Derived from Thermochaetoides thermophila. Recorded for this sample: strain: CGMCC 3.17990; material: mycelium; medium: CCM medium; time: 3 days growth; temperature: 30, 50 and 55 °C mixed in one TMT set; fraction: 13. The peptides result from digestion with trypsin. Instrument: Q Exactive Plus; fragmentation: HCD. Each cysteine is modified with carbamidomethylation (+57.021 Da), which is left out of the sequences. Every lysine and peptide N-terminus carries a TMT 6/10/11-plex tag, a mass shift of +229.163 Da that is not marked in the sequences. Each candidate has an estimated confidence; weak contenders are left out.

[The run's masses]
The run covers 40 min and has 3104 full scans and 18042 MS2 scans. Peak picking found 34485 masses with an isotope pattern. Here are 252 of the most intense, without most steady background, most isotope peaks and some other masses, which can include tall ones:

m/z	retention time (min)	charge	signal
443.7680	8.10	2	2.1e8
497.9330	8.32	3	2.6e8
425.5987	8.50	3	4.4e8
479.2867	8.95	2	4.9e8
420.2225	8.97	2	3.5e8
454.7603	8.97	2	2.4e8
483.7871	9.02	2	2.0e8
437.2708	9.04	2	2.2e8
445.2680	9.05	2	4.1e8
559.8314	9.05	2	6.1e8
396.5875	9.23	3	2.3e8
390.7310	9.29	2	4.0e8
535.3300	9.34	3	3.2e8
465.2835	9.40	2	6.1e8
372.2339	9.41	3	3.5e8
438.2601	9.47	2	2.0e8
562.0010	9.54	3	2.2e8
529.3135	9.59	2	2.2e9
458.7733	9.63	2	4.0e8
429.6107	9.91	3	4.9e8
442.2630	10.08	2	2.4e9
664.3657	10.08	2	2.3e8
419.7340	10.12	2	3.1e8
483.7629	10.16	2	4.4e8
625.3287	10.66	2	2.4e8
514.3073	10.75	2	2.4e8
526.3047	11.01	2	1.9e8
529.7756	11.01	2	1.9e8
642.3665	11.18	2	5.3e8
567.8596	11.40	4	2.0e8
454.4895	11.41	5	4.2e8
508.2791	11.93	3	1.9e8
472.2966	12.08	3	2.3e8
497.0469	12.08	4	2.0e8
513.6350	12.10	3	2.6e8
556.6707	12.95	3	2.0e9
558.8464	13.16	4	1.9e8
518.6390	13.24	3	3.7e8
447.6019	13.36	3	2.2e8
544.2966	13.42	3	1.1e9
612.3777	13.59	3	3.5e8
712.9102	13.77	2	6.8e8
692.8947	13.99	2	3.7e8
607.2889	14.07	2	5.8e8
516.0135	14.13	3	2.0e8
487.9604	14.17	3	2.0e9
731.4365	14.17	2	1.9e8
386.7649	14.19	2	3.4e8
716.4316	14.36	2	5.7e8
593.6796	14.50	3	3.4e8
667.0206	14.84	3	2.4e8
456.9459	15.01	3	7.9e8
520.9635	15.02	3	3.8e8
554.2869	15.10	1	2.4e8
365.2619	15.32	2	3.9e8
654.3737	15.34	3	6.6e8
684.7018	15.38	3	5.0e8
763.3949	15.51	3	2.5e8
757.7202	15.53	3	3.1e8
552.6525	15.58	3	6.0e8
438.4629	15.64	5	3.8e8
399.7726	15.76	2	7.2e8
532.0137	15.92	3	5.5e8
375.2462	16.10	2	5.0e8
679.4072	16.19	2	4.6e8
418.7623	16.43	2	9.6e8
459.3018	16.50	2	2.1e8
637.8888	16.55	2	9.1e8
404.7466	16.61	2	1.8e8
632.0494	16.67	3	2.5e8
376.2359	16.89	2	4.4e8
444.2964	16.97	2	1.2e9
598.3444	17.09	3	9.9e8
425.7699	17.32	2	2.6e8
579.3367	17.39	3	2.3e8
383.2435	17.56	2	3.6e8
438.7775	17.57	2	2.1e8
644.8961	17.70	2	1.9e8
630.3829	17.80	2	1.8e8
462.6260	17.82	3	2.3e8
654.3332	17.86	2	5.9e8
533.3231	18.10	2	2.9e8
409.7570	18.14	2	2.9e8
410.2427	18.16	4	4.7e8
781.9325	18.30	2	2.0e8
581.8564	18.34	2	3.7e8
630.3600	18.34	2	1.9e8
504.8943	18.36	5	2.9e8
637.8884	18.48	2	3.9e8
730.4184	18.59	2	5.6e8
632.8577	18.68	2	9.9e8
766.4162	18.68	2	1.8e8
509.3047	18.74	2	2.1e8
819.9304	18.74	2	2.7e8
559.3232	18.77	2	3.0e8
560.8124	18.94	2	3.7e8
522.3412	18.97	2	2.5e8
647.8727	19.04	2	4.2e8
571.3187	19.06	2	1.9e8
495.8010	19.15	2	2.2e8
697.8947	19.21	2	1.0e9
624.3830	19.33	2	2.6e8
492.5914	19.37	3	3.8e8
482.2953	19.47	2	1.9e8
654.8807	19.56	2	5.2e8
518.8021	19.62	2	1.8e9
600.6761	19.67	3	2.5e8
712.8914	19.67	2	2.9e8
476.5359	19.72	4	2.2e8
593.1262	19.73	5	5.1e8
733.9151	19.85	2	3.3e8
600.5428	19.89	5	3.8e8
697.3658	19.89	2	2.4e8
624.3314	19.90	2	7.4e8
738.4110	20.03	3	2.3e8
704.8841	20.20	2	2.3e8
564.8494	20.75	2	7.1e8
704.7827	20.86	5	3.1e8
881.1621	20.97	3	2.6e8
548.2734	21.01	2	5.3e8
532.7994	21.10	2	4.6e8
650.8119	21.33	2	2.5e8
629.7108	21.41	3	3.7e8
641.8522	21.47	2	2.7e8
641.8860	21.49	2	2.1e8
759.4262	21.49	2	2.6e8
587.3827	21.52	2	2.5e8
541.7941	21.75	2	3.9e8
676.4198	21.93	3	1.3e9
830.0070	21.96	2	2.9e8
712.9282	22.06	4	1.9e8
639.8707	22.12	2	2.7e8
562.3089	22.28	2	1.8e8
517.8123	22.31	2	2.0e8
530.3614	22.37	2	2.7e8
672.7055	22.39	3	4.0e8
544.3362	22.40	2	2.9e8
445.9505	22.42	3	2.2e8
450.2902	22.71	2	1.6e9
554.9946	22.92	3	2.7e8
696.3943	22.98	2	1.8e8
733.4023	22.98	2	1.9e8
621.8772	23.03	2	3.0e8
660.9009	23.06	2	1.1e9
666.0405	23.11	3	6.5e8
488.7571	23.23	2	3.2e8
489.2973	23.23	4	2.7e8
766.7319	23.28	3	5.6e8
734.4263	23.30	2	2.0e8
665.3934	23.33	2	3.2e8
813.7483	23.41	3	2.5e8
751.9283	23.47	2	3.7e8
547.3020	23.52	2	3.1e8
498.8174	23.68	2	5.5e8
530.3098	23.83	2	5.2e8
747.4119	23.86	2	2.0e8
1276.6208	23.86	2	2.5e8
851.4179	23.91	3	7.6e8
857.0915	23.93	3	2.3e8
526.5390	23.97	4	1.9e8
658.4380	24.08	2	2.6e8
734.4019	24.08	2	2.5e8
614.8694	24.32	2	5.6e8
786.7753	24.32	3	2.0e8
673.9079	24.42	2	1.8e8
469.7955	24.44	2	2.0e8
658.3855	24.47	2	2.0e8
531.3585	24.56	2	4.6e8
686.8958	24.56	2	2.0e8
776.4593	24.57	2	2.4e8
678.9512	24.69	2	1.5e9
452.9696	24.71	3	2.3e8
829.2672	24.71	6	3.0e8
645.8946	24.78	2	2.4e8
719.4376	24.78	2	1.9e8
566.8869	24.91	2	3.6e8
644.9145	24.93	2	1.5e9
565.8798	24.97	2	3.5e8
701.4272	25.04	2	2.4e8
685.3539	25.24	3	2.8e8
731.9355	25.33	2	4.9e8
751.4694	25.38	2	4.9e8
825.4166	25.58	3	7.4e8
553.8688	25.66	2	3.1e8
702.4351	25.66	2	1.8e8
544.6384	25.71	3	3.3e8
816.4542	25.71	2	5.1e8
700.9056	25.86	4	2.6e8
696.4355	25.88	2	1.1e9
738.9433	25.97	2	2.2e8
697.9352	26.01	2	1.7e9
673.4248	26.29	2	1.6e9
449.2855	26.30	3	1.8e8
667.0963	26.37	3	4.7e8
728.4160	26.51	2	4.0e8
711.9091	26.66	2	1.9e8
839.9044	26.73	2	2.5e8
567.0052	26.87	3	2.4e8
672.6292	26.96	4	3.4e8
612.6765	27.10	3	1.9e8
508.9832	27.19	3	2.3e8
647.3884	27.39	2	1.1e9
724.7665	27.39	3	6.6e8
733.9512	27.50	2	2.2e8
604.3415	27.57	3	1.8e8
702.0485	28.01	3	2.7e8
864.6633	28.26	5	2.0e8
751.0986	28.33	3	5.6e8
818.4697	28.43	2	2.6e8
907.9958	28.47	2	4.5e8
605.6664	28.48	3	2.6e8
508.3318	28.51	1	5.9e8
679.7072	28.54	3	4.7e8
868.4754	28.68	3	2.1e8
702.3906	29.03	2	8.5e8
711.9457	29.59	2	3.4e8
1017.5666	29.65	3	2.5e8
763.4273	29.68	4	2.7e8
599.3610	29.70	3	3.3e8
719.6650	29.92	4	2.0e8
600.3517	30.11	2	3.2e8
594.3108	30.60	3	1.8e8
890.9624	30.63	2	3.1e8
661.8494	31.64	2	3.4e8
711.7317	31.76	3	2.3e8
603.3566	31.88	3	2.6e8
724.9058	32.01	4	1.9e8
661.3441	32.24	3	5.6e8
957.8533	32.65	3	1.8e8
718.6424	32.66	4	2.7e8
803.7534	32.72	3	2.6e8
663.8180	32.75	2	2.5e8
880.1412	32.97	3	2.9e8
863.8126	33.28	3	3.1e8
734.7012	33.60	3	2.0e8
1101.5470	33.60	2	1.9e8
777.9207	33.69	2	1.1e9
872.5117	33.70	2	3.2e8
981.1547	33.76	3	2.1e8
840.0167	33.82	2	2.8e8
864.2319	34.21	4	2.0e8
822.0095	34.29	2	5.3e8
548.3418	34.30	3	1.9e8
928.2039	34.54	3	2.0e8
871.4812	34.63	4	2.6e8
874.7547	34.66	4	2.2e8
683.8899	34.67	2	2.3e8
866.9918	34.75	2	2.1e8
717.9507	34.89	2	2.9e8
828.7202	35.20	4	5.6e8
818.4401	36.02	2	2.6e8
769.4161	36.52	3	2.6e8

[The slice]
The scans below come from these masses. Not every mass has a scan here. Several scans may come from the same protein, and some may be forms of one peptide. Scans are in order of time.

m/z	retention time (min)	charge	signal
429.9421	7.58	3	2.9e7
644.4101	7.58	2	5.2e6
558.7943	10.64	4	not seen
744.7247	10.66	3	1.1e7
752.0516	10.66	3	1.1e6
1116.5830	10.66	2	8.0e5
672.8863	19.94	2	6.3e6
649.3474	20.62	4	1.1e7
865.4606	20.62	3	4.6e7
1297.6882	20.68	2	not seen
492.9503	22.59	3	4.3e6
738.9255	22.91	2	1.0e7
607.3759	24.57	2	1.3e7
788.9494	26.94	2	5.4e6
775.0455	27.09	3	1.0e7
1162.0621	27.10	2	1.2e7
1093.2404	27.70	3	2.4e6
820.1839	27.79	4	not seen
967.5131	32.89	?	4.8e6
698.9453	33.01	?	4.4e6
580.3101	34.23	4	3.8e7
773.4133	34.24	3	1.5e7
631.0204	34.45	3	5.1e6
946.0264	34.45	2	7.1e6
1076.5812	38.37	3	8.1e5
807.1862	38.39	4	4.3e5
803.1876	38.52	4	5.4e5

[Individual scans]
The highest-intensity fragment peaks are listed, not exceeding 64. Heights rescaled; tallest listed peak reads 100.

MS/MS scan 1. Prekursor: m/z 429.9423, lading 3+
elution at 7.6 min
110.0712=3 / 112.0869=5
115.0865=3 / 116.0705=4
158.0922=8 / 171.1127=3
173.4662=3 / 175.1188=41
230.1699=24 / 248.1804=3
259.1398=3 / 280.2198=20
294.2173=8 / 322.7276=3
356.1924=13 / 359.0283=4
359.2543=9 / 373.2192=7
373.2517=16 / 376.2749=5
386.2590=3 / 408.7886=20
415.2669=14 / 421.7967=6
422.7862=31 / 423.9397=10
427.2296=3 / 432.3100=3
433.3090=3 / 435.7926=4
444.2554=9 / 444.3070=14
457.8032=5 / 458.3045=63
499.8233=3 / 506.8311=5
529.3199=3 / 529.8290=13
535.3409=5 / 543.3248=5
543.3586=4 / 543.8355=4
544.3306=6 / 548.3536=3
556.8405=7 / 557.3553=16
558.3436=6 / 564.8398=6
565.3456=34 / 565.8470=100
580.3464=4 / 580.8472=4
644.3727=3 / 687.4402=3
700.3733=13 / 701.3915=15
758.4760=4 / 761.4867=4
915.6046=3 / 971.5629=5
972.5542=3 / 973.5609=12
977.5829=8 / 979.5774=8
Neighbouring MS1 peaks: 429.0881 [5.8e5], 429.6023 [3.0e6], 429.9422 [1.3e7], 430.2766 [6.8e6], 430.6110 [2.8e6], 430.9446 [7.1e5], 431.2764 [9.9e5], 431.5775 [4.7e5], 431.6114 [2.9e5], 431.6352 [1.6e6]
Shortlist:
* KGTVAPTR | 99%
Marked peaks:
* 458.3045 = b5^2
* 175.1188 = y1
* 422.7862 = b4^2
* 230.1699 = tag ion
* 373.2517 = b3^2
* 557.3553 = b7^2
* 701.3915 = y7
* 356.1924 = y3-17
* 423.9397 = p-18^3
* 444.2554 = y4
* 294.2173 = b1^2
* 158.0922 = y1-17
* 373.2192 = y3
* 543.3248 = y5
* 112.0869 = R-17 immonium
* 506.8311 = b6^2
* 427.2296 = y4-17
* 548.3536 = b7-18^2
* 259.1398 = y2-17
* 644.3727 = y6
* 915.6046 = b5
* 322.7276 = b2^2

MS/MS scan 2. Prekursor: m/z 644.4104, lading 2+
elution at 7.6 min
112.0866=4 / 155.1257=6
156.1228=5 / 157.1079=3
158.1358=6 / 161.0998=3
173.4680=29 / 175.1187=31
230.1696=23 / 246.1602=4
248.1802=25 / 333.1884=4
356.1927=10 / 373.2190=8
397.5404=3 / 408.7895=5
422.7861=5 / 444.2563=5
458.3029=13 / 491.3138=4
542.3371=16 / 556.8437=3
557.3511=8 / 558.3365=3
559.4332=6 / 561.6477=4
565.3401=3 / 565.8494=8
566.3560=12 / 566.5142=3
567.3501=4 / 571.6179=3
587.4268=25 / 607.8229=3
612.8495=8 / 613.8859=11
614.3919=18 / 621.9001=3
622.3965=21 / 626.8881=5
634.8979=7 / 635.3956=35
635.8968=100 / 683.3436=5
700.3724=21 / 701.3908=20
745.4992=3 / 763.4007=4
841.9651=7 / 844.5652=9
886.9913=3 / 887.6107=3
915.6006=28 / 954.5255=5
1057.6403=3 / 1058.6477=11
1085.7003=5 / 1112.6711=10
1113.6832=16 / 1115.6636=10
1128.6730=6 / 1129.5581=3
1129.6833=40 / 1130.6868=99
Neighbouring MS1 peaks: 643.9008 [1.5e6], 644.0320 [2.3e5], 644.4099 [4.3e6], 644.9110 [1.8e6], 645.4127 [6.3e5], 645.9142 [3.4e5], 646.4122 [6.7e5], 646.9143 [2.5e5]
Same neutral mass as scan 1, at another charge and at about the same time. Recurring here: scan 1's b4^2, b5, b5^2, b7^2, y1, y3, y4 and y7.
Shortlist:
* KGTVAPTR | 90%
Marked peaks:
* 635.8968 = p-17^2
* 175.1187 = y1
* 915.6006 = b5
* 587.4268 = b1
* 230.1696 = tag ion
* 701.3908 = y7
* 458.3029 = b5^2
* 356.1927 = y3-17
* 844.5652 = b4
* 557.3511 = b7^2
* 373.2190 = y3
* 559.4332 = a1
* 444.2563 = y4
* 422.7861 = b4^2
* 112.0866 = R-17 immonium
* 745.4992 = b3
* 157.1079 = y1-18
* 887.6107 = a5

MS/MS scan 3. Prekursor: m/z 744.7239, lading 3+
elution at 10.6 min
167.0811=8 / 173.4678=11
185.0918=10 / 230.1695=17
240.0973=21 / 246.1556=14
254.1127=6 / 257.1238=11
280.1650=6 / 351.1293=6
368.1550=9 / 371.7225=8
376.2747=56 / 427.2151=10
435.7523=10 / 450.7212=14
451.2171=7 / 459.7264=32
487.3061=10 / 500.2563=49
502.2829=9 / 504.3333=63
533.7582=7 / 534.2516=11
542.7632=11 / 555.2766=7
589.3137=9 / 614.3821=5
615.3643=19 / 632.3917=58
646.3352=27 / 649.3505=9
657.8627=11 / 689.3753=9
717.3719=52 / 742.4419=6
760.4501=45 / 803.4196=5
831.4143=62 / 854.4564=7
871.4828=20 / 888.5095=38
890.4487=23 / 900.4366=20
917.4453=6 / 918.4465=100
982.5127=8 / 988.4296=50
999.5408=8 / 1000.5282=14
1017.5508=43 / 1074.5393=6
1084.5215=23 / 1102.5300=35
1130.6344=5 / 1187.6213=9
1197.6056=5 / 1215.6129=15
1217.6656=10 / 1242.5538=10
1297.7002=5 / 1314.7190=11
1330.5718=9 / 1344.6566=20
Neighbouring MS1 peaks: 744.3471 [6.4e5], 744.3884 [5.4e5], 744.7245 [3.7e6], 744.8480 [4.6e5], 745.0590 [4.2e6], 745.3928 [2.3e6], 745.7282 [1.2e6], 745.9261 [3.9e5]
Shortlist:
* GTNSGANSPSIEQQQQK | 99%
Marked peaks:
* 918.4465 = b8
* 504.3333 = y2
* 831.4143 = b7
* 632.3917 = y3
* 376.2747 = y1
* 717.3719 = b6
* 760.4501 = y4
* 1017.5508 = y6
* 888.5095 = y5
* 1102.5300 = b10
* 646.3352 = b5
* 1084.5215 = b10-18
* 890.4487 = a8
* 900.4366 = b8-18
* 871.4828 = y5-17
* 1344.6566 = b12
* 615.3643 = y3-17
* 230.1695 = tag ion
* 1215.6129 = b11
* 1000.5282 = y6-17
* 257.1238 = int QQ
* 657.8627 = y9^2
* 1314.7190 = y9
* 427.2151 = int PSIE
* 185.0918 = int SP
* 1217.6656 = y8
* 487.3061 = y2-17
* 689.3753 = a6
* 589.3137 = b4
* 1187.6213 = a11
* 502.2829 = b3
* 649.3505 = y9-17^2
* 999.5408 = y6-18
* 167.0811 = int SP-18
* 555.2766 = int PSIEQ
* 1074.5393 = a10
* 742.4419 = y4-18
* 1130.6344 = y7
* 1197.6056 = b11-18
* 614.3821 = y3-18
* 803.4196 = a7
* 1297.7002 = y9-17

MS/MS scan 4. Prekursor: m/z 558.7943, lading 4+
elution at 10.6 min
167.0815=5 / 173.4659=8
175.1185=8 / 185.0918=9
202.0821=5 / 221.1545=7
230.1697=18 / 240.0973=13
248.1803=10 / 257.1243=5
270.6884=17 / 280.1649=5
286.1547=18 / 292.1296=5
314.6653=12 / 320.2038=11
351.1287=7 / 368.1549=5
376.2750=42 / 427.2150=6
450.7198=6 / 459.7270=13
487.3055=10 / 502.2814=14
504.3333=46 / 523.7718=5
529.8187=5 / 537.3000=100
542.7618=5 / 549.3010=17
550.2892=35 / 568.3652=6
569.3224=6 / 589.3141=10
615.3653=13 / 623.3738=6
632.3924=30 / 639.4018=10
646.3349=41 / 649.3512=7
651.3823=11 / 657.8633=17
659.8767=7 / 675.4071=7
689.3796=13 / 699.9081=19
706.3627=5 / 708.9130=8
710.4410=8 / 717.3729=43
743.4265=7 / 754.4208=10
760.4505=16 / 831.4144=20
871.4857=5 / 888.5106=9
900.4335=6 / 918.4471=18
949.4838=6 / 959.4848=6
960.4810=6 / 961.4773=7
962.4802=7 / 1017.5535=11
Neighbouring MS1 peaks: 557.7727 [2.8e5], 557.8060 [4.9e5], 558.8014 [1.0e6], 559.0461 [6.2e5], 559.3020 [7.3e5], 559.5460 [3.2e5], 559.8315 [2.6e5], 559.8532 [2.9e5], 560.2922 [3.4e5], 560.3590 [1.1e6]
The same neutral mass as scan 3, in a different charge state and at about the same time. Recurring here: that scan's b8, y1, y2, y3, y4, y5, y6 and y9^2.
Shortlist:
* GTNSGANSPSIEQQQQK | 99%
Marked peaks:
* 504.3333 = y2
* 717.3729 = b6
* 376.2750 = y1
* 646.3349 = b5
* 632.3924 = y3
* 831.4144 = b7
* 230.1697 = tag ion
* 918.4471 = b8
* 657.8633 = y9^2
* 760.4505 = y4
* 502.2814 = b3
* 689.3796 = a6
* 615.3653 = y3-17
* 1017.5535 = y6
* 487.3055 = y2-17
* 589.3141 = b4
* 888.5106 = y5
* 185.0918 = int SP
* 649.3512 = y9-17^2
* 743.4265 = y4-17
* 900.4335 = b8-18
* 427.2150 = int PSIE
* 202.0821 = int NS
* 257.1243 = int QQ
* 871.4857 = y5-17
* 167.0815 = int SP-18

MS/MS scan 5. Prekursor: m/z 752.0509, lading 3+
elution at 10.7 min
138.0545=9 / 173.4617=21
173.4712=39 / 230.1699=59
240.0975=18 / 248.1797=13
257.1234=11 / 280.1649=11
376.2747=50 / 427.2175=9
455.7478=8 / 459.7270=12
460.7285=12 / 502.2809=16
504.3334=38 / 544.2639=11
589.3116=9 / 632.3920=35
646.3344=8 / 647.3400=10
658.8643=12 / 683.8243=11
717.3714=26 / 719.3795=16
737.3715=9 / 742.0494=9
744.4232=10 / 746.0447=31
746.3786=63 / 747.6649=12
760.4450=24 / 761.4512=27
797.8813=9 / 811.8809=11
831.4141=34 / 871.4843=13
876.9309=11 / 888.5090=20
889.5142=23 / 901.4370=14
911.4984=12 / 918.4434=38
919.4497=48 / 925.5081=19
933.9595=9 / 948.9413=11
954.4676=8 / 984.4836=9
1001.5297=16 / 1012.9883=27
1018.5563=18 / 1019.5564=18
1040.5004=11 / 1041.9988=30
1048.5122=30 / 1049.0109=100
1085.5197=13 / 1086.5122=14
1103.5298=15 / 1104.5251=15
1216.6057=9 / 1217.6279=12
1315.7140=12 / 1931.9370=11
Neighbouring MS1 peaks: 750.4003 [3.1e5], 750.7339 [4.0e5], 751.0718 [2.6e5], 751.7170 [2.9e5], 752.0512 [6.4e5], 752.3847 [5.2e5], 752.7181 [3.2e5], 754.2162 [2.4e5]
Compared with scan 3, this peptide measures about 21.98 Da heavier. The peaks in common include that scan's b6, b7, b8, y1, y2, y3, y4 and y5.
Shortlist:
* GTNSGANSPSIEQQQQK, carrying a sodium ion in place of a proton (+21.982 Da) at an undetermined site | 90%
Marked peaks:
* 746.3786 = p-17^3
* 230.1699 = tag ion
* 376.2747 = y1
* 504.3334 = y2
* 918.4434 = b8
* 632.3920 = y3
* 831.4141 = b7
* 746.0447 = p-18^3
* 717.3714 = b6
* 760.4450 = y4
* 888.5090 = y5
* 502.2809 = b3
* 871.4843 = y5-17
* 876.9309 = y14^2
* 933.9595 = y15^2
* 984.4836 = y16^2
* 589.3116 = b4
* 646.3344 = b5

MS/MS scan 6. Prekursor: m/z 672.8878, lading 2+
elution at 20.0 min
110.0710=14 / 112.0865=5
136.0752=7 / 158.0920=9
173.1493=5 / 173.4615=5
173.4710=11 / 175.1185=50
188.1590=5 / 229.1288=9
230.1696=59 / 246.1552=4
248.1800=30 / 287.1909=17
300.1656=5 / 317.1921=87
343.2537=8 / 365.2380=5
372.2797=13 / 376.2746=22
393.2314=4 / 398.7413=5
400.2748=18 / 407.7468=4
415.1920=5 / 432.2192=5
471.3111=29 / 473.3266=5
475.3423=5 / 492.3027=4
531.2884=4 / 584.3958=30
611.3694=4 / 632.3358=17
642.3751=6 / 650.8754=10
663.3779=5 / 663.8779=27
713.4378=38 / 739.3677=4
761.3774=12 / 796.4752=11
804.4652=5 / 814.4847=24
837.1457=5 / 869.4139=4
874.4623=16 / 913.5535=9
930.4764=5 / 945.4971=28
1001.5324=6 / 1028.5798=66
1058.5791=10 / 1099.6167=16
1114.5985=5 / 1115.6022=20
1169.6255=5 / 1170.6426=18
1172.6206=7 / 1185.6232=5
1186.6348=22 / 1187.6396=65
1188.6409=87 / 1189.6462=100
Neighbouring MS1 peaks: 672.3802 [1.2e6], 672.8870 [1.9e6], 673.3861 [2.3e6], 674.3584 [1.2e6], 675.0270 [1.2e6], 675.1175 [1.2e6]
Shortlist:
* GLAIETVDAAR | 99%
Marked peaks:
* 317.1921 = y3
* 1028.5798 = b8
* 230.1696 = tag ion
* 175.1185 = y1
* 713.4378 = b5
* 584.3958 = b4
* 471.3111 = b3
* 945.4971 = y9
* 663.8779 = p-18^2
* 814.4847 = b6
* 400.2748 = b2
* 632.3358 = y6
* 287.1909 = b1
* 874.4623 = y8
* 1099.6167 = b9
* 372.2797 = a2
* 761.3774 = y7
* 796.4752 = b6-18
* 1058.5791 = y10
* 158.0920 = y1-17
* 229.1288 = y2-17
* 913.5535 = b7
* 432.2192 = y4
* 300.1656 = y3-17
* 415.1920 = y4-17
* 112.0865 = R-17 immonium
* 246.1552 = y2
* 531.2884 = y5

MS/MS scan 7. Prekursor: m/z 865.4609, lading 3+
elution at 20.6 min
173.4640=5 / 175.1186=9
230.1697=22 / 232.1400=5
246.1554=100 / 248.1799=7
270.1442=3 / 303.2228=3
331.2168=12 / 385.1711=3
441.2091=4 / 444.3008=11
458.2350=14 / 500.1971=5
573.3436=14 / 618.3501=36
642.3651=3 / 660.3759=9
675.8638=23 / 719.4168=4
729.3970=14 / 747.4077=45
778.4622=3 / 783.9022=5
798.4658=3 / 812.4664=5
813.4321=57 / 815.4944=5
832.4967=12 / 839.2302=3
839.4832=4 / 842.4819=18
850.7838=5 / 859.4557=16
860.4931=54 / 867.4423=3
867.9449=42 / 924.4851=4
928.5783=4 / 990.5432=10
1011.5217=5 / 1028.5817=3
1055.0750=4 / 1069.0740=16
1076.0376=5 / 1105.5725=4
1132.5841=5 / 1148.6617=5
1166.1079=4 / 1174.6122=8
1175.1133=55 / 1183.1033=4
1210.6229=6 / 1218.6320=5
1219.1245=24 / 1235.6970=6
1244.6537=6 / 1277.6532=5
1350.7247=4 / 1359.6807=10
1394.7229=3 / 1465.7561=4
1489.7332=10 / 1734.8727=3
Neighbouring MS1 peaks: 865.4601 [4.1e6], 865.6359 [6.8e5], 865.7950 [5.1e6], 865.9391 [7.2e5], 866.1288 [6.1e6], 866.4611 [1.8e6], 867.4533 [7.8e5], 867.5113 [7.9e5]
Shortlist:
* TIESSIPATDDSGYLKPDAR | 99%
Marked peaks:
* 246.1554 = y2
* 1175.1133 = b18^2
* 860.4931 = b6
* 747.4077 = b5
* 867.9449 = y14^2
* 618.3501 = y9^2
* 675.8638 = y10^2
* 230.1697 = tag ion
* 842.4819 = b6-18
* 859.4557 = p-18^3
* 1069.0740 = b16^2
* 458.2350 = y4
* 573.3436 = b3
* 729.3970 = b5-18
* 832.4967 = a6
* 331.2168 = b1
* 444.3008 = b2
* 1359.6807 = b11
* 660.3759 = b4
* 175.1186 = y1
* 1210.6229 = b19^2
* 1235.6970 = y9
* 1244.6537 = b10
* 1011.5217 = y17^2
* 500.1971 = int PATDD
* 1076.0376 = y18^2
* 815.4944 = y5
* 1132.5841 = y19^2
* 1148.6617 = y8
* 783.9022 = y12^2
* 719.4168 = a5
* 924.4851 = y15^2
* 1350.7247 = y10
* 928.5783 = y6
* 1166.1079 = b18-18^2
* 441.2091 = y4-17
* 1465.7561 = y11
* 1028.5817 = b8
* 303.2228 = a1
* 1734.8727 = y14
* 798.4658 = y5-17
* 270.1442 = int PAT
* 385.1711 = int PATD
* 642.3651 = b4-18

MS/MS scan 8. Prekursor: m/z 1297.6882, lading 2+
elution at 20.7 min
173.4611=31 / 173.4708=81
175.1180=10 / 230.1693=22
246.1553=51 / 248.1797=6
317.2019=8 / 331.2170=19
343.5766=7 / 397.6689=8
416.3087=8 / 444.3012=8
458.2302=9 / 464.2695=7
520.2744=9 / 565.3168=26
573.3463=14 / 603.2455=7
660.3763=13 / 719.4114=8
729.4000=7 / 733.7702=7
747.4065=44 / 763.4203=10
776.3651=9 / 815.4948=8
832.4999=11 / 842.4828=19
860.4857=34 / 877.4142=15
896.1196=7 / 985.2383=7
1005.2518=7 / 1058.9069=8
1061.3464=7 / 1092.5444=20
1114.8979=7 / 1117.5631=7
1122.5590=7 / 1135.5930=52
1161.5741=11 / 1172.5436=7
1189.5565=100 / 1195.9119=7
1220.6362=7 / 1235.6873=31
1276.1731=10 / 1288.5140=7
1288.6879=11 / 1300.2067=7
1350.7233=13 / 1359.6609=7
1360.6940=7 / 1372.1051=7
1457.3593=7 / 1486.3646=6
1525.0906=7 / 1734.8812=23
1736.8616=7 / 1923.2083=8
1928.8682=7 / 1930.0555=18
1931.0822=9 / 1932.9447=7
The same neutral mass as scan 7, at another charge and at about the same time. Recurring here: that scan's b11, y1, y2, y4, y5, y9, y10 and y14.
Shortlist:
* TIESSIPATDDSGYLKPDAR | 99%
Marked peaks:
* 246.1553 = y2
* 747.4065 = b5
* 860.4857 = b6
* 1235.6873 = y9
* 1734.8812 = y14
* 230.1693 = tag ion
* 331.2170 = b1
* 842.4828 = b6-18
* 573.3463 = b3
* 660.3763 = b4
* 1350.7233 = y10
* 832.4999 = a6
* 1288.6879 = p-18^2
* 175.1180 = y1
* 458.2302 = y4
* 719.4114 = a5
* 444.3012 = b2
* 815.4948 = y5
* 416.3087 = a2
* 729.4000 = b5-18
* 1359.6609 = b11

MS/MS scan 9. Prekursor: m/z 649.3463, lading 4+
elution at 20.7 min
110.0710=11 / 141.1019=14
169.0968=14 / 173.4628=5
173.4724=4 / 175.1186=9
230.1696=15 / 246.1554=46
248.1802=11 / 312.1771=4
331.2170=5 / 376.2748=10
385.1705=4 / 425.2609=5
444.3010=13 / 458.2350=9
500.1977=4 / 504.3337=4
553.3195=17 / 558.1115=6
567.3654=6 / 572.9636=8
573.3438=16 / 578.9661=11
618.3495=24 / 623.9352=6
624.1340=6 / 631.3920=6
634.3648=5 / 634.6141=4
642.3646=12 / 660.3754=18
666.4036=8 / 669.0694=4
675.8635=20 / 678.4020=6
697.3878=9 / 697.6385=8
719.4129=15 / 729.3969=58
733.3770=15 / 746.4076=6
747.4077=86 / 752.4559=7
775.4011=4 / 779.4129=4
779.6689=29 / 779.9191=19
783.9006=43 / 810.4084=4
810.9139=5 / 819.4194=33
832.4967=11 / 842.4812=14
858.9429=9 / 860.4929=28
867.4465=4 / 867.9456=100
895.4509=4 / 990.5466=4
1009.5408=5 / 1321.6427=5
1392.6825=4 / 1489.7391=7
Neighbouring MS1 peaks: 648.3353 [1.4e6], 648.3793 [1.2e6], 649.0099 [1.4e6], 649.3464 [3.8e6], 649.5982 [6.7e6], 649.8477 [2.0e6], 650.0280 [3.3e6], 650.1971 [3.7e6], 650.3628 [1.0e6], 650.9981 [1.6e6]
The same neutral mass as scan 7, in a different charge state and at about the same time. Recurring here: that scan's b6, y1, y2, y4, y9^2, y10^2, y12^2 and y14^2.
Shortlist:
* TIESSIPATDDSGYLKPDAR | 99%
Marked peaks:
* 867.9456 = y14^2
* 747.4077 = b5
* 729.3969 = b5-18
* 246.1554 = y2
* 783.9006 = y12^2
* 819.4194 = y13^2
* 860.4929 = b6
* 618.3495 = y9^2
* 675.8635 = y10^2
* 660.3754 = b4
* 573.3438 = b3
* 733.3770 = y11^2
* 719.4129 = a5
* 230.1696 = tag ion
* 141.1019 = int PA-28
* 842.4812 = b6-18
* 169.0968 = int PA
* 444.3010 = b2
* 642.3646 = b4-18
* 578.9661 = y14^3
* 832.4967 = a6
* 858.9429 = y14-18^2
* 175.1186 = y1
* 458.2350 = y4
* 810.9139 = y13-18^2 iso1
* 331.2170 = b1
* 500.1977 = int PATDD
* 810.4084 = y13-18^2
* 385.1705 = int PATD

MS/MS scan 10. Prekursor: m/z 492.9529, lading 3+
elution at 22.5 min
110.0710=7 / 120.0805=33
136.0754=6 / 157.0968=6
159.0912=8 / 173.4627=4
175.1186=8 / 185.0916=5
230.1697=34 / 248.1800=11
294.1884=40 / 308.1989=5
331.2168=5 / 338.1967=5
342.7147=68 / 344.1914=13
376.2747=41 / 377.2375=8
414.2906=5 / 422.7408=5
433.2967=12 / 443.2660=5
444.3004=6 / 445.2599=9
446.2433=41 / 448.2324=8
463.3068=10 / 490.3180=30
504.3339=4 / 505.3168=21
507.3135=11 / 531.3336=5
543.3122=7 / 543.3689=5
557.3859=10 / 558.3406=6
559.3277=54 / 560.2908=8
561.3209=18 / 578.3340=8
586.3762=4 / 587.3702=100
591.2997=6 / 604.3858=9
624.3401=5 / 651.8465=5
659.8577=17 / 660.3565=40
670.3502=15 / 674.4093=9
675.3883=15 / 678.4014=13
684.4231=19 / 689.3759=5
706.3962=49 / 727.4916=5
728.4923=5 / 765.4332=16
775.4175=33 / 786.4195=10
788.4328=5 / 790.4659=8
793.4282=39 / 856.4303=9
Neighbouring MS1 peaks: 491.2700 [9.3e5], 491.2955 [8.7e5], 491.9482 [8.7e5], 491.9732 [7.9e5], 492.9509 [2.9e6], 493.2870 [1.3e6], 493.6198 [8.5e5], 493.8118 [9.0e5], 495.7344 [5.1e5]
Shortlist:
* TDLFSPPNK | 99%
Marked peaks:
* 587.3702 = y3
* 342.7147 = y4^2
* 559.3277 = b3
* 706.3962 = b4
* 376.2747 = y1
* 446.2433 = b2
* 294.1884 = y3^2
* 793.4282 = b5
* 230.1697 = tag ion
* 775.4175 = b5-18
* 120.0805 = F immonium
* 490.3180 = y2
* 684.4231 = y4
* 765.4332 = a5
* 678.4014 = a4
* 157.0968 = int SP-28
* 531.3336 = a3
* 185.0916 = int SP
* 331.2168 = b1

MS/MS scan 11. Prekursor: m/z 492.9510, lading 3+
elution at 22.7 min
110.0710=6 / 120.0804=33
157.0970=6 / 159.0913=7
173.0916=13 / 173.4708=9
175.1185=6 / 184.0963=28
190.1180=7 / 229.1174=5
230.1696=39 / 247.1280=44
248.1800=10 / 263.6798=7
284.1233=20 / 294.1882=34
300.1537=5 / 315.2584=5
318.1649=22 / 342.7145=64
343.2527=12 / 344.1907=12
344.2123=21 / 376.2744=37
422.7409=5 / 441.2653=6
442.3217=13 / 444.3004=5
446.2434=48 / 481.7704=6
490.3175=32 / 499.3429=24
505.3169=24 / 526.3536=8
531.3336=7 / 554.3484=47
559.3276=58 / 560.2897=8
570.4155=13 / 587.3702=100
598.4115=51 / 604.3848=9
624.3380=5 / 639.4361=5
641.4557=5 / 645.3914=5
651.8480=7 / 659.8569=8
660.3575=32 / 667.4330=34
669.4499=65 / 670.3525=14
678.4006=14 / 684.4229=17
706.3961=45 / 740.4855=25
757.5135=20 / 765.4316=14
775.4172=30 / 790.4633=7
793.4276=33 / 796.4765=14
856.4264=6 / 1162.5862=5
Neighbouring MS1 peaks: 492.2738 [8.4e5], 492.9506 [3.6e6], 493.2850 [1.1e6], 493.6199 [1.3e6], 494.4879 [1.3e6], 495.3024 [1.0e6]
Same precursor as scan 10 and at about the same time. Shared peaks include that scan's b4, b5, y1, y2, y3, y3^2, y4 and y4^2.
Shortlist:
* TDLFSPPNK | 99%
Marked peaks:
* 587.3702 = y3
* 342.7145 = y4^2
* 559.3276 = b3
* 446.2434 = b2
* 706.3961 = b4
* 230.1696 = tag ion
* 376.2744 = y1
* 294.1882 = y3^2
* 120.0804 = F immonium
* 793.4276 = b5
* 490.3175 = y2
* 775.4172 = b5-18
* 684.4229 = y4
* 678.4006 = a4
* 765.4316 = a5
* 531.3336 = a3
* 229.1174 = int DL

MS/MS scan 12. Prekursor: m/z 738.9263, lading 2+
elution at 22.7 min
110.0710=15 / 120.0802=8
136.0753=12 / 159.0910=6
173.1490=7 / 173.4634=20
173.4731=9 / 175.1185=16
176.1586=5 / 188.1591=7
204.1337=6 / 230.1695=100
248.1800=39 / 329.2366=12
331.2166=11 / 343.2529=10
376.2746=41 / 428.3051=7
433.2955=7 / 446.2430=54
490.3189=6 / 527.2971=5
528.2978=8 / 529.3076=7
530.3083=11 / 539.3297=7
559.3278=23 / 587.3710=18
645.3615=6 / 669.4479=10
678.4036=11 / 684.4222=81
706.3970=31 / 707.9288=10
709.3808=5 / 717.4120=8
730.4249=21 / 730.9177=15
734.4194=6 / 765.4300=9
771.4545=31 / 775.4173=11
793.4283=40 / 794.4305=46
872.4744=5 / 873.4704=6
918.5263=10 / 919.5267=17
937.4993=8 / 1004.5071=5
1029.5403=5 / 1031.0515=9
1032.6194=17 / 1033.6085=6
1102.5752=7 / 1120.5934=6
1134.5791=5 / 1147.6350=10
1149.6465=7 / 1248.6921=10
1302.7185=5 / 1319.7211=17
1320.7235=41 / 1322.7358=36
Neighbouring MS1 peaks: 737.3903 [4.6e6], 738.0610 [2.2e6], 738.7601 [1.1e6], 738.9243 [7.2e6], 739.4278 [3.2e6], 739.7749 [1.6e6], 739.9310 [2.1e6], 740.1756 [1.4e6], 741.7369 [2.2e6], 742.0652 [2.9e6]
The same neutral mass as scan 10, at another charge and at about the same time. The peaks in common include that scan's b2, b3, b4, b5, y1, y2, y3 and y4.
Shortlist:
* TDLFSPPNK | 99%
Marked peaks:
* 230.1695 = tag ion
* 684.4222 = y4
* 446.2430 = b2
* 376.2746 = y1
* 793.4283 = b5
* 771.4545 = y5
* 706.3970 = b4
* 559.3278 = b3
* 587.3710 = y3
* 775.4173 = b5-18
* 678.4036 = a4
* 331.2166 = b1
* 918.5263 = y6
* 765.4300 = a5
* 120.0802 = F immonium
* 490.3189 = y2
* 872.4744 = b6-18

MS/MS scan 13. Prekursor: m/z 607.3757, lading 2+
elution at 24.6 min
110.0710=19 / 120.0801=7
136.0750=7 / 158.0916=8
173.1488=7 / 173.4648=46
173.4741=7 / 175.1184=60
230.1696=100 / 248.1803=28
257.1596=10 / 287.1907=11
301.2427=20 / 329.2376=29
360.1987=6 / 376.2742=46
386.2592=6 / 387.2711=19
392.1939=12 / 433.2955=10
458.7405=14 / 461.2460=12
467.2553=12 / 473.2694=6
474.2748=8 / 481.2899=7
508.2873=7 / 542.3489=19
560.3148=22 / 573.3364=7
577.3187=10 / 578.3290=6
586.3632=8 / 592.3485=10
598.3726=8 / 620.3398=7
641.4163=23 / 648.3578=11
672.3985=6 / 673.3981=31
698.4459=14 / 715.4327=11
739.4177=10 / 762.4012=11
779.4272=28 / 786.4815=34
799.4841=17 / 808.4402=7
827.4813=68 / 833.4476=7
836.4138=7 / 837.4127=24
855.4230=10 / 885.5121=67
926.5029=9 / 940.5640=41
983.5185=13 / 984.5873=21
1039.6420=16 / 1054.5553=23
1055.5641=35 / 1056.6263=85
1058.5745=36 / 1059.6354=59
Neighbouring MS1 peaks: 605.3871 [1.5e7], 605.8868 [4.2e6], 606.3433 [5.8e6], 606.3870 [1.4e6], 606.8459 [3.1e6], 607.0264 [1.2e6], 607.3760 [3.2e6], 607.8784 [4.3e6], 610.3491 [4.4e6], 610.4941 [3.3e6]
Shortlist:
* VGGVVGELVR | 99%
Marked peaks:
* 230.1696 = tag ion
* 827.4813 = b7
* 885.5121 = y9
* 175.1184 = y1
* 940.5640 = b8
* 329.2376 = b1
* 641.4163 = b5
* 301.2427 = a1
* 387.2711 = y3
* 542.3489 = b4
* 799.4841 = a7
* 1039.6420 = b9
* 257.1596 = y2-17
* 158.0916 = y1-17
* 598.3726 = p-18^2
* 573.3364 = y5
* 672.3985 = y6
* 386.2592 = b2

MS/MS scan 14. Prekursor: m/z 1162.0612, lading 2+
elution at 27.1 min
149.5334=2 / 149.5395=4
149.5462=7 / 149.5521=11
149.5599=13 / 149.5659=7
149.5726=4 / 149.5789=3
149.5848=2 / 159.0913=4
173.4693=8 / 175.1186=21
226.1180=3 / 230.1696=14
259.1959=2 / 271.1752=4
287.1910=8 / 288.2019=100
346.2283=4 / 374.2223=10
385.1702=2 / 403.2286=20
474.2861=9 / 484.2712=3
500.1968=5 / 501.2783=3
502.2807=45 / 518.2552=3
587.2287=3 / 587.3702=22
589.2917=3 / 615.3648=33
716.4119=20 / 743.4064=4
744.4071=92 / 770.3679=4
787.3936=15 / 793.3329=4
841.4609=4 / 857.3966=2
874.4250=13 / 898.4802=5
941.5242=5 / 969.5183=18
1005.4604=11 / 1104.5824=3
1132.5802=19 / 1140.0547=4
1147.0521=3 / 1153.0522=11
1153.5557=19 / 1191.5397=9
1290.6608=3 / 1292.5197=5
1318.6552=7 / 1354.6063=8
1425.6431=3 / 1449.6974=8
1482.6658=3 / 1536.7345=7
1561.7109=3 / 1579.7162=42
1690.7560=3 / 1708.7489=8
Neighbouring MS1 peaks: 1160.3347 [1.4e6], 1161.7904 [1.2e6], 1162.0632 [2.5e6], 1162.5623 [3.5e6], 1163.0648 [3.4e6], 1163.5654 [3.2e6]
Shortlist:
* GSQIEPGAYWMSPTADDIR | 99%
Marked peaks:
* 288.2019 = y2
* 744.4071 = b5
* 502.2807 = b3
* 1579.7162 = y14
* 615.3648 = b4
* 587.3702 = a4
* 175.1186 = y1
* 403.2286 = y3
* 716.4119 = a5
* 1153.5557 = p-17^2
* 1132.5802 = b9
* 969.5183 = b8
* 787.3936 = y7
* 230.1696 = tag ion
* 874.4250 = y8
* 1005.4604 = y9
* 1153.0522 = p-18^2
* 374.2223 = b2
* 1191.5397 = y10
* 474.2861 = a3
* 1708.7489 = y15
* 1354.6063 = y11
* 287.1910 = b1
* 1449.6974 = b11
* 1318.6552 = b10
* 1536.7345 = b12
* 898.4802 = b7
* 941.5242 = a8
* 500.1968 = int PTADD
* 346.2283 = a2
* 159.0913 = W immonium
* 271.1752 = y2-17
* 841.4609 = b6
* 770.3679 = y7-17
* 1561.7109 = y14-18
* 1104.5824 = a9
* 1290.6608 = a10
* 1482.6658 = y13
* 1425.6431 = y12
* 589.2917 = y5
* 1690.7560 = y15-18
* 484.2712 = b3-18
* 226.1180 = int PGA
* 518.2552 = y4
* 259.1959 = a1
* 857.3966 = y8-17
* 385.1702 = int PTAD

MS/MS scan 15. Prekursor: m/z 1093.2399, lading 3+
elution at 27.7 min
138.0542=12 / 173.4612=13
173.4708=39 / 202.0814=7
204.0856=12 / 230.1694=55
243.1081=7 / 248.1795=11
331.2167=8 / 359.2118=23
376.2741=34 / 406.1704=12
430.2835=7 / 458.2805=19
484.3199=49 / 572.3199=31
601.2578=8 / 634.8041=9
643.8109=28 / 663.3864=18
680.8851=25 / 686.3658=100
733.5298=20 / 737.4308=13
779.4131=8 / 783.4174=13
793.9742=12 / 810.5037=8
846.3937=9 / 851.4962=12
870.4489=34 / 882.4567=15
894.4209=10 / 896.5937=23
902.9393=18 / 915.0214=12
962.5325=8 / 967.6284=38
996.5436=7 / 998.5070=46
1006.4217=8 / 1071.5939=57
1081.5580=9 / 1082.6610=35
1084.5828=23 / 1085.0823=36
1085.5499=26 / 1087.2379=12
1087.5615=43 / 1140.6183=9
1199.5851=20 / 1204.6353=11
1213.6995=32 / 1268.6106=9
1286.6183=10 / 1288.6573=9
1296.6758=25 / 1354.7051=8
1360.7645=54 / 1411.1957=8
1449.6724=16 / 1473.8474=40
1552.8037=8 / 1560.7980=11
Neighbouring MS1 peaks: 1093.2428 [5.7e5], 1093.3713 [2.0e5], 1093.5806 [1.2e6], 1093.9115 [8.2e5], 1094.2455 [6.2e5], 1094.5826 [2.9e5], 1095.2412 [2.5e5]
Shortlist:
* EVNNPSQSNSYQNILFMDAYKK | 99%
Marked peaks:
* 686.3658 = b4
* 230.1694 = tag ion
* 1360.7645 = y7
* 484.3199 = y4^2
* 998.5070 = b7
* 1087.5615 = p-17^3
* 1473.8474 = y8
* 967.6284 = y4
* 1082.6610 = y5
* 376.2741 = y1
* 870.4489 = b6
* 1213.6995 = y6
* 572.3199 = b3
* 1085.5499 = b8
* 680.8851 = y7^2
* 1296.6758 = y18^2
* 896.5937 = y3
* 359.2118 = b1
* 1199.5851 = b9
* 733.5298 = y2
* 458.2805 = b2
* 1449.6724 = b11
* 737.4308 = y8^2
* 783.4174 = b5
* 1087.2379 = p-18^3
* 406.1704 = int YQN
* 793.9742 = y9^2
* 915.0214 = y11^2
* 1204.6353 = y16^2
* 1286.6183 = b10
* 1268.6106 = b10-18
* 331.2167 = a1
* 601.2578 = int PSQSNS
* 202.0814 = int SN
* 996.5436 = y12^2
* 243.1081 = int QN
* 430.2835 = a2

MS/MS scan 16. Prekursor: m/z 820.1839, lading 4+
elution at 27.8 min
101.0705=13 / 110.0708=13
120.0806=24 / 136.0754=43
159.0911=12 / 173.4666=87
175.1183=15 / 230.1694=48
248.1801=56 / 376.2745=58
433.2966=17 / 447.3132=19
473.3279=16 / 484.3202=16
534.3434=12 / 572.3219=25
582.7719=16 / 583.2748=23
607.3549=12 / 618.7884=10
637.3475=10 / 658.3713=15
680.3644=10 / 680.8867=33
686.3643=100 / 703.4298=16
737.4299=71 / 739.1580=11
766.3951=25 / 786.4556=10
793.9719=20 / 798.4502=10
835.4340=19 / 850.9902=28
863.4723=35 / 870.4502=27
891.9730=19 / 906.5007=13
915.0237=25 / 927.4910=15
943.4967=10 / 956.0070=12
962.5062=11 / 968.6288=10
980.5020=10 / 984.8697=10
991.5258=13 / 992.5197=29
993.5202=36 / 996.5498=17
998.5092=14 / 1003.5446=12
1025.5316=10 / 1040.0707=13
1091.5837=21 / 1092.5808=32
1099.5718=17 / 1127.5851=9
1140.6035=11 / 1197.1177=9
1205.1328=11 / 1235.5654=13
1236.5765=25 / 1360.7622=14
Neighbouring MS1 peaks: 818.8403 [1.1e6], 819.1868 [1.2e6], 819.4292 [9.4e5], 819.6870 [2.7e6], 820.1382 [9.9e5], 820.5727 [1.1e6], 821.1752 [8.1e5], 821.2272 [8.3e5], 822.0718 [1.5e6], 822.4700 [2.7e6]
The same neutral mass as scan 15, at another charge and at about the same time. The peaks in common include scan 15's y1, y4^2, y7, y7^2, y8^2, y9^2, y11^2 and y12^2.
Shortlist:
* EVNNPSQSNSYQNILFMDAYKK | 99%
Marked peaks:
* 686.3643 = b4
* 737.4299 = y8^2
* 376.2745 = y1
* 230.1694 = tag ion
* 136.0754 = Y immonium
* 680.8867 = y7^2
* 850.9902 = y10^2
* 870.4502 = b6
* 572.3219 = b3
* 915.0237 = y11^2
* 766.3951 = b5-17
* 120.0806 = F immonium
* 793.9719 = y9^2
* 996.5498 = y12^2
* 484.3202 = y4^2
* 658.3713 = a4
* 1360.7622 = y7
* 998.5092 = b7
* 1040.0707 = y13^2
* 906.5007 = y11-17^2
* 101.0705 = Q immonium
* 607.3549 = y6^2
* 1140.6035 = y15^2
* 980.5020 = b7-18

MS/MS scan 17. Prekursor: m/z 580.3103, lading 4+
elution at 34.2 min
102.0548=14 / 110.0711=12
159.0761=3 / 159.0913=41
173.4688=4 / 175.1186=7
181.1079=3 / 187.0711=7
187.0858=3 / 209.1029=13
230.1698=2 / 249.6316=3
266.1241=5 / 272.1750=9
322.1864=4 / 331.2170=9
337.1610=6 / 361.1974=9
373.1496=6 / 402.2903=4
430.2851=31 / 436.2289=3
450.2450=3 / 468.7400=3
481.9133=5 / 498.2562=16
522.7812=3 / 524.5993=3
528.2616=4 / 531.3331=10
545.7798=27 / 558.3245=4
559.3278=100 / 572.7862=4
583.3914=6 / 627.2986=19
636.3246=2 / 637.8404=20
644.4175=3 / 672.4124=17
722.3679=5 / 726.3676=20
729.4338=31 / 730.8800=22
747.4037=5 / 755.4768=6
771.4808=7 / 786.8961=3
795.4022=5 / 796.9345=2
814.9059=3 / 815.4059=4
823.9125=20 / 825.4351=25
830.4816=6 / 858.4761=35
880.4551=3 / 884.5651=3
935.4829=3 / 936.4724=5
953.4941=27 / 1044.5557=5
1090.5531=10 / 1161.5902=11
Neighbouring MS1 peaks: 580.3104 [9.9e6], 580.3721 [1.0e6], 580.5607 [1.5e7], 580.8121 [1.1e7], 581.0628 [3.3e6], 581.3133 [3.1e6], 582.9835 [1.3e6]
Shortlist:
* TVELGEWIAHQVVEHWR | 99%
Marked peaks:
* 559.3278 = b3
* 159.0913 = W immonium
* 858.4761 = b6
* 729.4338 = b5
* 430.2851 = b2
* 545.7798 = y8^2
* 953.4941 = y7
* 825.4351 = y6
* 730.8800 = y11^2
* 637.8404 = y10^2
* 726.3676 = y5
* 823.9125 = y13^2
* 627.2986 = y4
* 672.4124 = b4
* 498.2562 = y3
* 102.0548 = E immonium
* 209.1029 = int AH
* 110.0711 = H immonium
* 1161.5902 = y9
* 1090.5531 = y8
* 531.3331 = a3
* 331.2170 = b1
* 361.1974 = y2
* 175.1186 = y1
* 187.0711 = int GE
* 373.1496 = int GEW
* 337.1610 = int AHQ
* 830.4816 = a6
* 1044.5557 = b7
* 936.4724 = y7-17
* 722.3679 = y11-17^2
* 266.1241 = int HQ
* 747.4037 = b11^2
* 795.4022 = y12^2
* 815.4059 = y13-17^2
* 322.1864 = int IAH
* 402.2903 = a2
* 572.7862 = y9-17^2
* 468.7400 = y7-17^2
* 644.4175 = a4
* 249.6316 = y3^2
* 181.1079 = int AH-28
* 880.4551 = y14^2
* 436.2289 = int AHQV
* 159.0761 = int GE-28
* 450.2450 = int IAHQ
* 814.9059 = y13-18^2
* 935.4829 = y7-18
* 230.1698 = tag ion
* 796.9345 = b12^2

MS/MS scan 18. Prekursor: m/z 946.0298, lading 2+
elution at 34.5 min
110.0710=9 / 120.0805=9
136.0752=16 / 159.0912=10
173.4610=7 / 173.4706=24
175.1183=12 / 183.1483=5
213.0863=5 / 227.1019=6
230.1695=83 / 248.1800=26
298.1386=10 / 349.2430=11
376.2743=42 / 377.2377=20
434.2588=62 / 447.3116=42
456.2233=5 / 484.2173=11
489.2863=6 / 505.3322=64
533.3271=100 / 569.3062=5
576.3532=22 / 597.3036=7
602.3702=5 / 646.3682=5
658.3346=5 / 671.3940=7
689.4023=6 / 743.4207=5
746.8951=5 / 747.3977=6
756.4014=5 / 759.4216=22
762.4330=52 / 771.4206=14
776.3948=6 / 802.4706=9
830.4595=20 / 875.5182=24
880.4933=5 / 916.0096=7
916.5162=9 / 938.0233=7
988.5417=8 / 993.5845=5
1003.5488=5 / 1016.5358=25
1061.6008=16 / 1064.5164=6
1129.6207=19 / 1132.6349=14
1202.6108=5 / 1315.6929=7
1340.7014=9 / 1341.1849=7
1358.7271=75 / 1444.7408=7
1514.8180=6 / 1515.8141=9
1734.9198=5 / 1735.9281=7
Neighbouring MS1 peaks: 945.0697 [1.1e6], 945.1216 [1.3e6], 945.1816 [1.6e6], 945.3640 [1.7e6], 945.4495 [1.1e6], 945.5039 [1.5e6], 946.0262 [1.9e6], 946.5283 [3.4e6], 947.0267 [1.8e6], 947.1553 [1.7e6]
Shortlist:
* FGVPEAWIWEAK | 99%
Marked peaks:
* 533.3271 = b3
* 230.1695 = tag ion
* 1358.7271 = y9
* 505.3322 = a3
* 434.2588 = b2
* 762.4330 = y4
* 376.2743 = y1
* 447.3116 = y2
* 1016.5358 = b7
* 875.5182 = y5
* 576.3532 = y3
* 759.4216 = b5
* 830.4595 = b6
* 377.2377 = b1
* 1129.6207 = b8
* 1061.6008 = y6
* 1132.6349 = y7
* 349.2430 = a1
* 484.2173 = int PEAW
* 159.0912 = W immonium
* 298.1386 = int PEA
* 120.0805 = F immonium
* 1515.8141 = y11 iso1
* 988.5417 = a7
* 1315.6929 = b9
* 1444.7408 = b10
* 597.3036 = int PEAWI
* 1514.8180 = y11
* 227.1019 = int PE

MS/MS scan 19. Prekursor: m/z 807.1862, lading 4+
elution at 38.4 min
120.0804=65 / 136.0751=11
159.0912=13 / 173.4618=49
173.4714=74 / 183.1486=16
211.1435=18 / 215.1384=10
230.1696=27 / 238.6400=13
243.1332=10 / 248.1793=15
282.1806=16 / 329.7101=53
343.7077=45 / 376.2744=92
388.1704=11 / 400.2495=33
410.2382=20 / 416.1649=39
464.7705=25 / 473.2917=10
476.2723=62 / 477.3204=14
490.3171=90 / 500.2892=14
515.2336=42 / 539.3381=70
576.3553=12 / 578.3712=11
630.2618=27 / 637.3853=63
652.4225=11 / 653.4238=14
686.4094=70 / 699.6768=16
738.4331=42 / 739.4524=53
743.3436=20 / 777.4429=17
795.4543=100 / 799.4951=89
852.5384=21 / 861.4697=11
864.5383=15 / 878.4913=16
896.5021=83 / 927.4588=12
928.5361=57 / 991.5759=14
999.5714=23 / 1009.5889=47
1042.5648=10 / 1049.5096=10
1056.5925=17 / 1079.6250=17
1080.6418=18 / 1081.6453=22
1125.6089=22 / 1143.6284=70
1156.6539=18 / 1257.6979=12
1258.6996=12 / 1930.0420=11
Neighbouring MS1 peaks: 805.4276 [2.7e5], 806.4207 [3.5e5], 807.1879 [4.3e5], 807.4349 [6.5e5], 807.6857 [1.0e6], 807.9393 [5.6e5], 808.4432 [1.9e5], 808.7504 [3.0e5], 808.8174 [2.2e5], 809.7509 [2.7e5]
Shortlist:
* VM(+15.99)PLIEAGSPLAQWTETFLTGTFNK | 99%
Marked peaks:
* 795.4543 = y5
* 376.2744 = y1
* 490.3171 = y2
* 799.4951 = b5
* 896.5021 = y6
* 686.4094 = b4
* 1143.6284 = b9
* 120.0804 = F immonium
* 637.3853 = y3
* 476.2723 = b2
* 928.5361 = b6
* 1009.5889 = y7
* 738.4331 = y4
* 230.1696 = tag ion
* 999.5714 = b7
* 1125.6089 = b9-18
* 410.2382 = int PLAQ
* 1156.6539 = y8
* 211.1435 = int PL
* 1079.6250 = b9-64
* 777.4429 = y5-18
* 1056.5925 = b8
* 878.4913 = y6-18
* 183.1486 = int PL-28
* 282.1806 = int PLA
* 864.5383 = b6-64
* 991.5759 = y7-18
* 159.0912 = W immonium
* 1258.6996 = y9 iso1
* 1257.6979 = y9
* 473.2917 = y2-17
* 243.1332 = int IE
* 215.1384 = int LT

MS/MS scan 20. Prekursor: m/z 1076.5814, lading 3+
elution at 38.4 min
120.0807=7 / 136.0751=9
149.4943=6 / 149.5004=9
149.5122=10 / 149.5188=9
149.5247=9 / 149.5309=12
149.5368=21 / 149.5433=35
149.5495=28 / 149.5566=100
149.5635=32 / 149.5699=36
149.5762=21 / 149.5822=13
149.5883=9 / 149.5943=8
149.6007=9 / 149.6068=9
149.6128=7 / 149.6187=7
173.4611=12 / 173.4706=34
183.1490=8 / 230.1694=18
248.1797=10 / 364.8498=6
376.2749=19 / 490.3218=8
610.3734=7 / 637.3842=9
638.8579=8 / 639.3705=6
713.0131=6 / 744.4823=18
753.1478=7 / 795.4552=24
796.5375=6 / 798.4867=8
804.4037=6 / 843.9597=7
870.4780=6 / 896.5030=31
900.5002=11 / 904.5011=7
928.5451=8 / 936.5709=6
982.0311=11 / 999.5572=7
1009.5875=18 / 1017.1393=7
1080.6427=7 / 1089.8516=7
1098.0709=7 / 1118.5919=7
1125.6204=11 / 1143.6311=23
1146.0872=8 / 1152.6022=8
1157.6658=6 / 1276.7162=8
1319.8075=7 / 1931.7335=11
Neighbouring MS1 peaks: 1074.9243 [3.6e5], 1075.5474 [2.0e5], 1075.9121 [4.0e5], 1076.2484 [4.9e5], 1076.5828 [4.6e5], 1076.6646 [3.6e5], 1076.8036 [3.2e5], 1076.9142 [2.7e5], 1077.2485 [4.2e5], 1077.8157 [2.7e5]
Shortlist:
* VM(+15.99)PLIEAGSPLAQWTETFLTGTFNK picked at isotope +2 | 90%
Marked peaks:
* 896.5030 = y6
* 795.4552 = y5
* 1143.6311 = b9
* 376.2749 = y1
* 1009.5875 = y7
* 230.1694 = tag ion
* 1125.6204 = b9-18
* 637.3842 = y3
* 490.3218 = y2
* 928.5451 = b6
* 120.0807 = F immonium
* 999.5572 = b7

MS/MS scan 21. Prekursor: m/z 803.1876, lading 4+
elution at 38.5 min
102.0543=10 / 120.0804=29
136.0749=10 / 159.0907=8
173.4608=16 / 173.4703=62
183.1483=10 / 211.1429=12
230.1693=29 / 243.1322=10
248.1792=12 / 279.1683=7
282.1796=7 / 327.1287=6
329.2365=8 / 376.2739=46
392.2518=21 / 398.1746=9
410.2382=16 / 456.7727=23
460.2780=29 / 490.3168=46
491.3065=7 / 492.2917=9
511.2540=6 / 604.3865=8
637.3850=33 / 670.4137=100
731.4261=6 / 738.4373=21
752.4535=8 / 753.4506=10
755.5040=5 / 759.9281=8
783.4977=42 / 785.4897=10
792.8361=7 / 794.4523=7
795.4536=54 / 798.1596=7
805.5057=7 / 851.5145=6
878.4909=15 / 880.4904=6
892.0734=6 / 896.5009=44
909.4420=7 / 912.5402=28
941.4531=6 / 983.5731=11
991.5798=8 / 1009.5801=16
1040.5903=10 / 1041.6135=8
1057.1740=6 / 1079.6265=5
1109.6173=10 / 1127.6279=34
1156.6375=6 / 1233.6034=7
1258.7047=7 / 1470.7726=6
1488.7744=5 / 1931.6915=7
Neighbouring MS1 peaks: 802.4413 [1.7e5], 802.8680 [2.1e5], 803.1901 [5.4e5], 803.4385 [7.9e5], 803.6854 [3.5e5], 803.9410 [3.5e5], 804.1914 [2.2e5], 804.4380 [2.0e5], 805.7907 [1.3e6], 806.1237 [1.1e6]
Relative to scan 19, this peptide measures about 15.99 Da lighter. Recurring here: scan 19's y1, y2, y3, y4, y5, y6 and y7. Shifted by that mass: that scan's b2 to 460.2780, b4 to 670.4137, b5 to 783.4977, b6 to 912.5402, b7 to 983.5731.
Shortlist:
* VMPLIEAGSPLAQWTETFLTGTFNK | 99%
Marked peaks:
* 670.4137 = b4
* 795.4536 = y5
* 490.3168 = y2
* 376.2739 = y1
* 896.5009 = y6
* 783.4977 = b5
* 1127.6279 = b9
* 637.3850 = y3
* 120.0804 = F immonium
* 230.1693 = tag ion
* 460.2780 = b2
* 912.5402 = b6
* 738.4373 = y4
* 410.2382 = int PLAQ
* 1009.5801 = y7
* 878.4909 = y6-18
* 211.1429 = int PL
* 983.5731 = b7
* 1109.6173 = b9-18
* 1040.5903 = b8
* 183.1483 = int PL-28
* 243.1322 = int IE
* 102.0543 = E immonium
* 991.5798 = y7-18
* 329.2365 = b1
* 159.0907 = W immonium
* 282.1796 = int PLA
* 1470.7726 = y11-17
* 755.5040 = a5

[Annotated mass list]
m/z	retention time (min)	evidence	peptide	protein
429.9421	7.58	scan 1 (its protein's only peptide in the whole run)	KGTVAPTR	Oxidoreductase-like protein (G0S2C0) (rests on one peptide)
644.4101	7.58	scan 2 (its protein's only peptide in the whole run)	KGTVAPTR	Oxidoreductase-like protein (G0S2C0) (rests on one peptide)
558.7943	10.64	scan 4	GTNSGANSPSIEQQQQK	Uncharacterized protein (G0SCJ9)
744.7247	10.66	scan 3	GTNSGANSPSIEQQQQK	Uncharacterized protein (G0SCJ9)
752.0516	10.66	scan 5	GTNSGANSPSIEQQQQK plus a sodium ion in place of a proton (+21.982 Da), site not determined	Uncharacterized protein (G0SCJ9)
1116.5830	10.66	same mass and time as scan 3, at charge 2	GTNSGANSPSIEQQQQK	Uncharacterized protein (G0SCJ9)
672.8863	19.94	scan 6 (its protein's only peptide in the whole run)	GLAIETVDAAR	Putative mitochondrial translation system protein (G0SGI4) (rests on one peptide)
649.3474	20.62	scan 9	TIESSIPATDDSGYLKPDAR	NUP145
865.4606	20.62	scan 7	TIESSIPATDDSGYLKPDAR	NUP145
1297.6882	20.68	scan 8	TIESSIPATDDSGYLKPDAR	NUP145
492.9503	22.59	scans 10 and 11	TDLFSPPNK	NUP145
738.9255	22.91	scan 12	TDLFSPPNK	NUP145
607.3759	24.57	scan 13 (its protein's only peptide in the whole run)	VGGVVGELVR	FAD-binding FR-type domain-containing protein (G0SGU8) (rests on one peptide)
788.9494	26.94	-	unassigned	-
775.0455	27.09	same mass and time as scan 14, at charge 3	GSQIEPGAYWMSPTADDIR	NUP145
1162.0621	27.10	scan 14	GSQIEPGAYWMSPTADDIR	NUP145
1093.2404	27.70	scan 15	EVNNPSQSNSYQNILFMDAYKK	NUP145
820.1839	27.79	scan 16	EVNNPSQSNSYQNILFMDAYKK	NUP145
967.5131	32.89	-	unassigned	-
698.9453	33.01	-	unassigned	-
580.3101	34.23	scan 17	TVELGEWIAHQVVEHWR	Uncharacterized protein (G0SCJ9)
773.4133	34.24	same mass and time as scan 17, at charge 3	TVELGEWIAHQVVEHWR	Uncharacterized protein (G0SCJ9)
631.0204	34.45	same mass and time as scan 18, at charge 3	FGVPEAWIWEAK	NUP145
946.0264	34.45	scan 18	FGVPEAWIWEAK	NUP145
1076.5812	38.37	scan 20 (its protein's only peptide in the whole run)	VM(+15.99)PLIEAGSPLAQWTETFLTGTFNK picked at isotope +2	Inosine/uridine-preferring nucleoside hydrolase domain-containing protein (G0SEY2) (rests on one peptide)
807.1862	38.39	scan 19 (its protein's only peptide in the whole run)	VM(+15.99)PLIEAGSPLAQWTETFLTGTFNK	Inosine/uridine-preferring nucleoside hydrolase domain-containing protein (G0SEY2) (rests on one peptide)
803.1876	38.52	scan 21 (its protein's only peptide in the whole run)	VMPLIEAGSPLAQWTETFLTGTFNK	Inosine/uridine-preferring nucleoside hydrolase domain-containing protein (G0SEY2) (rests on one peptide)

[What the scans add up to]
- Scans 3, 4, 5 and 17: 2 peptides of Uncharacterized protein (CTHT_0057500, G0SCJ9, Chaetomium thermophilum). These scans cover residues 23-39 and 123-139 of its 349 residues.
- Scans 7, 8, 9, 10, 11, 12, 14, 15, 16 and 18: 5 peptides of Nucleoporin NUP145 (NUP145, G0SAK3, Chaetomium thermophilum). These scans cover residues 184-205, 741-749, 781-800, 852-870 and 1625-1636 of its 1793 residues.